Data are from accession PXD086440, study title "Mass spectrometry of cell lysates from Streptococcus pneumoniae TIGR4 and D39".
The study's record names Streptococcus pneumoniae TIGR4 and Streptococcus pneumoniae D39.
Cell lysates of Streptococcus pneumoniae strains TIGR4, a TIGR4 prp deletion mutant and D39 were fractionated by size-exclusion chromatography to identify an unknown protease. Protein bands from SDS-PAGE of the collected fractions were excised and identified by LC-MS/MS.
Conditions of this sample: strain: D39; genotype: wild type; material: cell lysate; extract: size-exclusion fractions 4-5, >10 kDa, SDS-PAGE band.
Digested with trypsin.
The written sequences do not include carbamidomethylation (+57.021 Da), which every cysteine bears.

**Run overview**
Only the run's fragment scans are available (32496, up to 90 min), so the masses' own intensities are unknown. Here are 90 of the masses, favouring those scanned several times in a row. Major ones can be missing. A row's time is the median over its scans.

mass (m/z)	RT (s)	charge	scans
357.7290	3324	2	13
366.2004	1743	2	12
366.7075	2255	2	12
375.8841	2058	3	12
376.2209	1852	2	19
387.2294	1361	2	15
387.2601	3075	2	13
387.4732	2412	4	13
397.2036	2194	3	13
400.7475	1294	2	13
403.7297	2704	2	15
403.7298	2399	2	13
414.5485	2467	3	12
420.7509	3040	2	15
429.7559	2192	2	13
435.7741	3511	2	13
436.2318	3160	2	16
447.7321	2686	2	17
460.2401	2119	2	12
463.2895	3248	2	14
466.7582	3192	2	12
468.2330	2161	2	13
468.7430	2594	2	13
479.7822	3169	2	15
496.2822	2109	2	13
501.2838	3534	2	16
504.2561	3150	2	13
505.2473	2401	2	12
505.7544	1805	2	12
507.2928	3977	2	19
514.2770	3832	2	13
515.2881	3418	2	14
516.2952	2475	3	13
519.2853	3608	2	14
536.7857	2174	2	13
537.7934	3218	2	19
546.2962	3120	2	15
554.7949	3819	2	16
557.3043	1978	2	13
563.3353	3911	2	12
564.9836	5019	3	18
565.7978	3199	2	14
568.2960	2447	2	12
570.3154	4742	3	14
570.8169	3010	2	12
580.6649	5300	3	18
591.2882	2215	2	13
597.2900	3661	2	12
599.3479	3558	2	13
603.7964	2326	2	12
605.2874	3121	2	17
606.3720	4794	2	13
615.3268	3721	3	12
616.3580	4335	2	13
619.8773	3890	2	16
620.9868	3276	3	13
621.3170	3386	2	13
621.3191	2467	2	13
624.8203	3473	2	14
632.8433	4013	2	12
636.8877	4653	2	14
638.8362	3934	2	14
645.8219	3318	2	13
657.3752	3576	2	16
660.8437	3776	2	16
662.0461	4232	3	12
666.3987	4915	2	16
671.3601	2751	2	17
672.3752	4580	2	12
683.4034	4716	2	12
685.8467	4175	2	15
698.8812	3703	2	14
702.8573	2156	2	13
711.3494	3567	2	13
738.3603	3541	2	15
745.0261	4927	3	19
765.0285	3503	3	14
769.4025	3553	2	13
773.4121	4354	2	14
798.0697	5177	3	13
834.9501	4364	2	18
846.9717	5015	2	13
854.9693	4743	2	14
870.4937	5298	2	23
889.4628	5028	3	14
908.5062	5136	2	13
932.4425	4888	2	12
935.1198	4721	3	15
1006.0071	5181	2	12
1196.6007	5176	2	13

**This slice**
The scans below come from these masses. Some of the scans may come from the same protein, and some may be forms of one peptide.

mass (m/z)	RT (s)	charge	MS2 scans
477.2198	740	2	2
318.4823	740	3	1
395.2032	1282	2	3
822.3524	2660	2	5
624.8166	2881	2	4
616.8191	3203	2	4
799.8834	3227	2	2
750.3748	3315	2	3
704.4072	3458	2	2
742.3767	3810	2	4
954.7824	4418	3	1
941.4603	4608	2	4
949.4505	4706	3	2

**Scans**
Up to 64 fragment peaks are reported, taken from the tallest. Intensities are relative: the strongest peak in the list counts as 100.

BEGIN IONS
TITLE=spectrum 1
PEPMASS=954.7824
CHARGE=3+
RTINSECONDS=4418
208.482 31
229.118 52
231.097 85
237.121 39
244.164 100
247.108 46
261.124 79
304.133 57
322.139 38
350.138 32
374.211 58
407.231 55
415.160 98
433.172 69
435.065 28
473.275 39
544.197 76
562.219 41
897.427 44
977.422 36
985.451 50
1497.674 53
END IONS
Top hit: EGYTEVITPYIVNHDSM(ox)FGTGQYPK (tentative, 60%) / something else (tentative, 40%)
From: Serine--tRNA ligase (serS, Q04M63), if the peptide is right
Peak identities: 244.164 = y2, 433.172 = b4-H2O, 374.211 = int PYI, 407.231 = y3, 985.451 = y17++, 562.219 = b5-H2O, 473.275 = int PYIV, 322.139 = a3, 350.138 = b3

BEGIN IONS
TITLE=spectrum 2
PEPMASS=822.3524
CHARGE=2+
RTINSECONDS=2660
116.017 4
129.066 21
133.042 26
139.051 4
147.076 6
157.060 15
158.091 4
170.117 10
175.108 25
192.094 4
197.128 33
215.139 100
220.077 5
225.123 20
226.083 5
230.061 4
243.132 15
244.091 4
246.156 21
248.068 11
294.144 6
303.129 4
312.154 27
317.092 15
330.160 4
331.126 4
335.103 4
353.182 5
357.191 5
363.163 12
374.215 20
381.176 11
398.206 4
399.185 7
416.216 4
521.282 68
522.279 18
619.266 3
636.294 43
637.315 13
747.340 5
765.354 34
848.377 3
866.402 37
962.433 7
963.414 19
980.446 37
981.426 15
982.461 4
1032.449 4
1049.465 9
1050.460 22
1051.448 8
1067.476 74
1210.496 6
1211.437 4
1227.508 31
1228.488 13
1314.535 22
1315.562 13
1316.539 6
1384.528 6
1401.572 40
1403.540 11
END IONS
Top hit: EISSCSNTEDFQAR (confident, 99%)
From: Serine--tRNA ligase (serS, Q04M63)
Peak identities: 215.139 = a2, 1067.476 = y9, 521.282 = y4, 1401.572 = y12, 980.446 = y8, 866.402 = y7, 765.354 = y6, 1227.508 = y10, 312.154 = b3-H2O, 133.042 = imm C(cam), 1314.535 = y11, 246.156 = y2, 225.123 = b2-H2O, 374.215 = y3, 963.414 = y8-NH3, 243.132 = b2, 317.092 = int SSC-H2O, 248.068 = int SC, 1049.465 = y9-H2O, 399.185 = b4-H2O, 962.433 = y8-H2O, 357.191 = y3-NH3, 220.077 = int SC-CO, 747.340 = y6-H2O, 158.091 = y1-NH3, 335.103 = int SSC, 230.061 = int SC-H2O, 303.129 = int SNT

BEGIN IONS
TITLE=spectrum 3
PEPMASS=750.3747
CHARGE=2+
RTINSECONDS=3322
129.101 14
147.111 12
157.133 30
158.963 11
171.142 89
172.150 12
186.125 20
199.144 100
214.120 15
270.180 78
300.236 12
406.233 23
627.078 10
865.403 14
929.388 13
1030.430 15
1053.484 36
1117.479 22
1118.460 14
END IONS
Top hit: VVALSTGDM(ox)GFSATK (confident, 99%)
From: Serine--tRNA ligase (serS, Q04M63)
Peak identities: 199.144 = b2, 270.180 = b3, 1053.484 = y11-CH4SO, 406.233 = y4, 1117.479 = y11, 1030.430 = y10, 129.101 = y1-H2O, 865.403 = y9-CH4SO, 929.388 = y9, 147.111 = y1

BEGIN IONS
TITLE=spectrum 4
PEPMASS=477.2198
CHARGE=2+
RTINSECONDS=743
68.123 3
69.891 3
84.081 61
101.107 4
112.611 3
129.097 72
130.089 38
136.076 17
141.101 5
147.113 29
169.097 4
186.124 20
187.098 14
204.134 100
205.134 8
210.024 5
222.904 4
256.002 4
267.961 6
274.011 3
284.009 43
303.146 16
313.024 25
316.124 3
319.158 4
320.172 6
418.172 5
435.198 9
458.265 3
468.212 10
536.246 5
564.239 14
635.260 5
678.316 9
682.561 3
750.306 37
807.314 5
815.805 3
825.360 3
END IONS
Top hit: YRDEADGK (confident, 99%)
From: Serine--tRNA ligase (serS, Q04M63)
Peak identities: 204.134 = y2, 84.081 = imm K-NH3, 750.306 = b6, 147.113 = y1, 186.124 = y2-H2O, 136.076 = imm Y, 303.146 = b2-NH3, 564.239 = b4, 468.212 = precursor-H2O++, 435.198 = b3, 320.172 = b2, 536.246 = a4, 418.172 = b3-NH3, 101.107 = imm K, 319.158 = y3

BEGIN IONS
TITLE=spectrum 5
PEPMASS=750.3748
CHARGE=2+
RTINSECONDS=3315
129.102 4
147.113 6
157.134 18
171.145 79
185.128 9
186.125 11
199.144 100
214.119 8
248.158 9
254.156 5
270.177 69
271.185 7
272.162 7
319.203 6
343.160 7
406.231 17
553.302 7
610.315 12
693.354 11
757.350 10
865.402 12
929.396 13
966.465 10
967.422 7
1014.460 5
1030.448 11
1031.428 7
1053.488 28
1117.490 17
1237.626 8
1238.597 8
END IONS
The same precursor as scan 3 and at about the same time. The peaks in common include scan 3's b2, b3, y1, y4, y9, y10 and y11.
Top hit: VVALSTGDM(ox)GFSATK (confident, 99%)
From: Serine--tRNA ligase (serS, Q04M63)
Peak identities: 199.144 = b2, 270.177 = b3, 1053.488 = y11-CH4SO, 157.134 = int AL-CO, 406.231 = y4, 1117.490 = y11, 929.396 = y9, 865.402 = y9-CH4SO, 610.315 = y6, 693.354 = y7-CH4SO, 1030.448 = y10, 757.350 = y7, 185.128 = int AL, 248.158 = y2, 553.302 = y5, 272.162 = int ALS, 319.203 = y3, 147.113 = y1, 129.102 = y1-H2O

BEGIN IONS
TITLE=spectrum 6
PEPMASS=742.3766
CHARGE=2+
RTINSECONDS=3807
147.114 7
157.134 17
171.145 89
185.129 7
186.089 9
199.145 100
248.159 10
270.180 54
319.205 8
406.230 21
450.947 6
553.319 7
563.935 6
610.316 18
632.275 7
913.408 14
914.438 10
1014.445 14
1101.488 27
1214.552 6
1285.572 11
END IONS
Relative to scan 3, this peptide measures about 16.00 Da lighter. The peaks in common include that scan's b2, b3, y1 and y4. Moved by the same mass: that scan's y9 to 913.408, y10 to 1014.445, y11 to 1101.488.
Top hit: VVALSTGDMGFSATK (confident, 99%)
From: Serine--tRNA ligase (serS, Q04M63)
Peak identities: 199.145 = b2, 270.180 = b3, 1101.488 = y11, 406.230 = y4, 610.316 = y6, 157.134 = int AL-CO, 1014.445 = y10, 913.408 = y9, 248.159 = y2, 147.114 = y1, 185.129 = int AL, 1214.552 = y12

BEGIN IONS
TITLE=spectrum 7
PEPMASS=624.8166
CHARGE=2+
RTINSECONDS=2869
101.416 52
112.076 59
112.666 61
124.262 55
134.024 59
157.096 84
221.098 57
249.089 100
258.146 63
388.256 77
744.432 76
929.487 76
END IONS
Top hit: M(ox)TANAENILQK (fairly confident, 90%)
From: Serine--tRNA ligase (serS, Q04M63)
Peak identities: 249.089 = b2, 388.256 = y3, 744.432 = y6, 929.487 = y8, 258.146 = y2-NH3, 221.098 = a2

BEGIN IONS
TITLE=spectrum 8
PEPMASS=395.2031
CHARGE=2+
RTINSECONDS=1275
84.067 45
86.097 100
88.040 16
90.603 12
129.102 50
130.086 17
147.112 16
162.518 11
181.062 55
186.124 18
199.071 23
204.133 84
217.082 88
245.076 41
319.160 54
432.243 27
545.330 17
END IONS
Top hit: DEILDGK (confident, 99%)
From: Serine--tRNA ligase (serS, Q04M63)
Peak identities: 86.097 = imm L/I, 217.082 = a2, 204.133 = y2, 319.160 = y3, 129.102 = y1-H2O, 245.076 = b2, 432.243 = y4, 186.124 = y2-H2O, 545.330 = y5, 130.086 = y1-NH3, 147.112 = y1, 88.040 = a1

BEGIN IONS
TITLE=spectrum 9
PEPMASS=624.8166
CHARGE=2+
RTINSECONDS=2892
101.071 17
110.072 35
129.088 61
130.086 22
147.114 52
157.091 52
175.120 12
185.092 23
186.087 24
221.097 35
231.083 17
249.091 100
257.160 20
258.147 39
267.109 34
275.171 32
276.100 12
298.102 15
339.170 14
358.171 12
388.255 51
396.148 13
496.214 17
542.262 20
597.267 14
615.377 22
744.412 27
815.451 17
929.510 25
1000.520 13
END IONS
Top hit: M(ox)TANAENILQK (confident, 99%)
From: Serine--tRNA ligase (serS, Q04M63)
Peak identities: 249.091 = b2, 147.114 = y1, 388.255 = y3, 258.147 = y2-NH3, 221.097 = a2, 275.171 = y2, 744.412 = y6, 929.510 = y8, 186.087 = int AN, 185.092 = b2-CH4SO, 615.377 = y5, 130.086 = y1-NH3, 257.160 = y2-H2O, 231.083 = b2-H2O, 101.071 = imm Q, 815.451 = y7, 358.171 = int TANA

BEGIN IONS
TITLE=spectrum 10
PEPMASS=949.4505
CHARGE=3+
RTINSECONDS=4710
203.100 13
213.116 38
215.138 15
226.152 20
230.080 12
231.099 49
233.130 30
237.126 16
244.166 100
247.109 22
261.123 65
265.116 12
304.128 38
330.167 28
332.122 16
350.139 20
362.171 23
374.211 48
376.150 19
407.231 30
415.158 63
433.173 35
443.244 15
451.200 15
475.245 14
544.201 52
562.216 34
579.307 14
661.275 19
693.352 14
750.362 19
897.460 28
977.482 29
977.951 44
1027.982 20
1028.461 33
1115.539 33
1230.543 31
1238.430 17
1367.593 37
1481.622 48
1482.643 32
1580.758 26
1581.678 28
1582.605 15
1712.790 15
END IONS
Top hit: EGYTEVITPYIVNHDSMFGTGQYPK (fairly confident, 90%)
From: Serine--tRNA ligase (serS, Q04M63)
Peak identities: 244.166 = y2, 1481.622 = y13, 1367.593 = y12, 433.173 = b4-H2O, 562.216 = b5-H2O, 1115.539 = y10, 1230.543 = y11, 407.231 = y3, 897.460 = y8, 330.167 = int TEV, 362.171 = int TPY, 1027.982 = y18++, 350.139 = b3, 661.275 = b6-H2O, 332.122 = b3-H2O, 693.352 = y6

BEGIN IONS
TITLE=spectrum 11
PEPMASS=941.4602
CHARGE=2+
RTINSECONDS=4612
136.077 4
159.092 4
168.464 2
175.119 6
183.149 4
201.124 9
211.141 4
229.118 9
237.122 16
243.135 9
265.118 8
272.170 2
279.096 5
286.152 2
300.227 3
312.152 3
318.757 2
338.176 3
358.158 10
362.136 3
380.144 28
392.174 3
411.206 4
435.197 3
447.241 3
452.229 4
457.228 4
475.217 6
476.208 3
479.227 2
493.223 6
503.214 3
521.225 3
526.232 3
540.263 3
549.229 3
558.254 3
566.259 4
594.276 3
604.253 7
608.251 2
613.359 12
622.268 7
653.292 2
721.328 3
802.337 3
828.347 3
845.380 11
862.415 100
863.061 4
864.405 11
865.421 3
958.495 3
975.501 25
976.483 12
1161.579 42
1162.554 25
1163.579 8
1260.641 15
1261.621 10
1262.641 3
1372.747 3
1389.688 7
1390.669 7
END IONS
Top hit: TYDLEVWIPAQNNYR (confident, 99%)
From: Serine--tRNA ligase (serS, Q04M63)
Peak identities: 862.415 = y7, 1161.579 = y9, 380.144 = b3, 975.501 = y8, 237.122 = a2, 1260.641 = y10, 845.380 = y7-NH3, 358.158 = int DLE, 243.135 = int LE, 201.124 = int DL-CO, 229.118 = int DL, 265.118 = b2, 1389.688 = y11, 604.253 = b5-H2O, 622.268 = b5, 175.119 = y1, 475.217 = b4-H2O, 493.223 = b4, 279.096 = int YD, 136.077 = imm Y, 159.092 = imm W, 566.259 = y4, 457.228 = int DLEV, 452.229 = y3, 521.225 = int YDLE, 362.136 = b3-H2O, 435.197 = y3-NH3, 721.328 = b6, 338.176 = y2, 594.276 = a5, 286.152 = int VW

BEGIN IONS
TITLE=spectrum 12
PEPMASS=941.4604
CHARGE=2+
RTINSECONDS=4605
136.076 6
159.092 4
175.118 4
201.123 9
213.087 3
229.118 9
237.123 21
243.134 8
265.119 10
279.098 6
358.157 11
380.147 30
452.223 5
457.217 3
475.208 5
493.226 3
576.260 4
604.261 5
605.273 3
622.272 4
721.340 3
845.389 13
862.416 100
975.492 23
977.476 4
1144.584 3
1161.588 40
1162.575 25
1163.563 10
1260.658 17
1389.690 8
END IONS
The same precursor as scan 11 and at about the same time. The peaks in common include that scan's b6, y1, y3, y7, y8, y9, y10 and y11.
Top hit: TYDLEVWIPAQNNYR (confident, 99%)
From: Serine--tRNA ligase (serS, Q04M63)
Peak identities: 862.416 = y7, 1161.588 = y9, 380.147 = b3, 975.492 = y8, 237.123 = a2, 1260.658 = y10, 845.389 = y7-NH3, 265.119 = b2, 229.118 = int DL, 201.123 = int DL-CO, 243.134 = int LE, 1389.690 = y11, 279.098 = int YD, 136.076 = imm Y, 604.261 = b5-H2O, 452.223 = y3, 622.272 = b5, 175.118 = y1, 159.092 = imm W, 721.340 = b6, 493.226 = b4

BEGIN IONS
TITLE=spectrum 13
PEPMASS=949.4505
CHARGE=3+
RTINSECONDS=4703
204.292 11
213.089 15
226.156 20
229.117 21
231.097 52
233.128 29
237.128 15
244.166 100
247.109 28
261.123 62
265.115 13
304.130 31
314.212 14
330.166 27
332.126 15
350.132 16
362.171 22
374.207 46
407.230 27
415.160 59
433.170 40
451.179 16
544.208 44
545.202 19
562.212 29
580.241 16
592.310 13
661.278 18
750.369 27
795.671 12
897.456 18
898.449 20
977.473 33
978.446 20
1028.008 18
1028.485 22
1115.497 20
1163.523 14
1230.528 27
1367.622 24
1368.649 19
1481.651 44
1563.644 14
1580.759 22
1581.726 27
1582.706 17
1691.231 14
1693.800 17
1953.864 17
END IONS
Same precursor as scan 10 and at about the same time. Recurring here: that scan's b3, y2, y3, y8, y11, y12 and y13.
Top hit: EGYTEVITPYIVNHDSMFGTGQYPK (confident, 99%)
From: Serine--tRNA ligase (serS, Q04M63)
Peak identities: 244.166 = y2, 374.207 = int PYI, 1481.651 = y13, 433.170 = b4-H2O, 977.473 = y17++, 562.212 = b5-H2O, 407.230 = y3, 330.166 = int TEV, 1230.528 = y11, 750.369 = y7, 1367.622 = y12, 362.171 = int TPY, 1028.485 = y9, 1115.497 = y10, 226.156 = y2-H2O, 661.278 = b6-H2O, 897.456 = y8, 1693.800 = y15, 350.132 = b3, 451.179 = b4, 332.126 = b3-H2O, 592.310 = y5

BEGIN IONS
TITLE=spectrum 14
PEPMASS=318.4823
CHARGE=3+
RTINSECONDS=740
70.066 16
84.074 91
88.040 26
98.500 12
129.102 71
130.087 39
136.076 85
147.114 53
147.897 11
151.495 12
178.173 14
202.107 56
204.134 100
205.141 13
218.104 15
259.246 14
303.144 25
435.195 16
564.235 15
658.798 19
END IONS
Same neutral mass as scan 4, at another charge and at about the same time. Shared peaks include that scan's b3, b4, y1 and y2.
Top hit: YRDEADGK (confident, 99%)
From: Serine--tRNA ligase (serS, Q04M63)
Peak identities: 204.134 = y2, 136.076 = imm Y, 129.102 = y1-H2O, 147.114 = y1, 130.087 = y1-NH3, 88.040 = imm D, 303.144 = b2-NH3, 435.195 = b3, 564.235 = b4, 218.104 = b3++

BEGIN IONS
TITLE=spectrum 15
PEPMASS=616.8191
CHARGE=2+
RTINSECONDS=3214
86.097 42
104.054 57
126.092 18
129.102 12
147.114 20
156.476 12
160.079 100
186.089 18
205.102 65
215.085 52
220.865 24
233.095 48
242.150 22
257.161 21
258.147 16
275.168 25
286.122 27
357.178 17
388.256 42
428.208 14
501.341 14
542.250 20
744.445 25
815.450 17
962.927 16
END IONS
Compared with scan 9, this peptide measures about 15.99 Da lighter. Recurring here: that scan's y1, y2, y3 and y7. Moved by the same mass: that scan's b2 to 233.095.
Top hit: MTANAENILQK (confident, 99%)
From: Serine--tRNA ligase (serS, Q04M63)
Peak identities: 205.102 = a2, 104.054 = imm M, 215.085 = b2-H2O, 233.095 = b2, 86.097 = imm L/I, 388.256 = y3, 286.122 = b3-H2O, 275.168 = y2, 242.150 = int LQ, 257.161 = y2-H2O, 147.114 = y1, 815.450 = y7, 357.178 = int ENI, 258.147 = y2-NH3, 501.341 = y4, 129.102 = y1-H2O

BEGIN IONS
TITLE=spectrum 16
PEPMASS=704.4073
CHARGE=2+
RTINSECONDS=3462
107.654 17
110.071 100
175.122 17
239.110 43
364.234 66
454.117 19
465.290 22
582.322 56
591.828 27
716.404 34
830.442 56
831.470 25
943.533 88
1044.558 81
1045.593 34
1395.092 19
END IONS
Top hit: LLHTLNGSGLAVGR (fairly confident, 90%)
From: Serine--tRNA ligase (serS, Q04M63)
Peak identities: 110.071 = imm H, 943.533 = y10, 364.234 = b3, 830.442 = y9, 582.322 = y12-H2O++, 716.404 = y8, 465.290 = b4, 175.122 = y1

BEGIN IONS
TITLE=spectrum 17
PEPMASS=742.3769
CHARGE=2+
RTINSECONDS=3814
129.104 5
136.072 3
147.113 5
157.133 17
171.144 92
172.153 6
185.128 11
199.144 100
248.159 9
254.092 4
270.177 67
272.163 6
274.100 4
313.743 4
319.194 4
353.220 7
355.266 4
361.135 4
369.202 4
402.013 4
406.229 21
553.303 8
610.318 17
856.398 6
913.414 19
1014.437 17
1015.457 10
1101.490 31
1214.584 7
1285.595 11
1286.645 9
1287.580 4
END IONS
Same precursor as scan 6 and at about the same time. Recurring here: scan 6's b3, y1, y2, y4, y6, y9, y10 and y11.
Top hit: VVALSTGDMGFSATK (confident, 99%)
From: Serine--tRNA ligase (serS, Q04M63)
Peak identities: 199.144 = b2, 270.177 = b3, 1101.490 = y11, 406.229 = y4, 913.414 = y9, 157.133 = int AL-CO, 1014.437 = y10, 610.318 = y6, 185.128 = int AL, 1285.595 = y13, 248.159 = y2, 553.303 = y5, 1214.584 = y12, 856.398 = y8, 129.104 = y1-H2O, 147.113 = y1, 319.194 = y3, 361.135 = int STGD

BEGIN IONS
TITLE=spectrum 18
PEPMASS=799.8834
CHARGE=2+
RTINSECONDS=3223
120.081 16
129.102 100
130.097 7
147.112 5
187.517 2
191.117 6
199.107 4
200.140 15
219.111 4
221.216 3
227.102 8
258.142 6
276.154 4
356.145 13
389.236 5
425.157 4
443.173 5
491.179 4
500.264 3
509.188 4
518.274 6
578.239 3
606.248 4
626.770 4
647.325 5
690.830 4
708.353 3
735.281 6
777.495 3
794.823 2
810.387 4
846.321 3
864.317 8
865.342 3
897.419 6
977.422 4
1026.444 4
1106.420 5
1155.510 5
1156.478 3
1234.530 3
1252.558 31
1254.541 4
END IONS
Top hit: FAKPEESYEELEK (confident, 99%)
From: Serine--tRNA ligase (serS, Q04M63)
Peak identities: 129.102 = y1-H2O, 1252.558 = y10, 120.081 = imm F, 356.145 = int PEE, 897.419 = y7, 258.142 = y2-H2O, 735.281 = int PEESYE, 191.117 = a2, 518.274 = y4, 647.325 = y5, 147.112 = y1, 443.173 = int PEES, 1155.510 = y9, 389.236 = y3, 690.830 = y11++, 509.188 = int EESY, 219.111 = b2, 1026.444 = y8, 810.387 = y6, 276.154 = y2, 626.770 = y10++, 1234.530 = y10-H2O, 500.264 = y4-H2O

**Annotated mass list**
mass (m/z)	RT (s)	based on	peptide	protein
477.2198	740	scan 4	YRDEADGK	serS
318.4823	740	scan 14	YRDEADGK	serS
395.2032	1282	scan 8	DEILDGK	serS
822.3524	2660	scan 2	EISSCSNTEDFQAR	serS
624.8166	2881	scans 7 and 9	M(ox)TANAENILQK	serS
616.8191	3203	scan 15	MTANAENILQK	serS
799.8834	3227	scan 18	FAKPEESYEELEK	serS
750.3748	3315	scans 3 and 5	VVALSTGDM(ox)GFSATK	serS
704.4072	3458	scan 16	LLHTLNGSGLAVGR	serS
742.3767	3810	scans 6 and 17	VVALSTGDMGFSATK	serS
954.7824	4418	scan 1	EGYTEVITPYIVNHDSM(ox)FGTGQYPK (uncertain)	serS, if the peptide is right
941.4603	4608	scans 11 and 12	TYDLEVWIPAQNNYR	serS
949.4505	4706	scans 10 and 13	EGYTEVITPYIVNHDSMFGTGQYPK	serS

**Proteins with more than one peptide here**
- Scans 2, 3, 4, 5, 6, 7, 8, 9, 10, 11, 12, 13, 14, 15, 16, 17 and 18: 9 peptides of Serine--tRNA ligase (serS, Q04M63). These scans cover residues 188-212, 241-247, 288-311, 318-361, 367-374 and 377-390 of its 424 residues. Scan 1 may belong here too.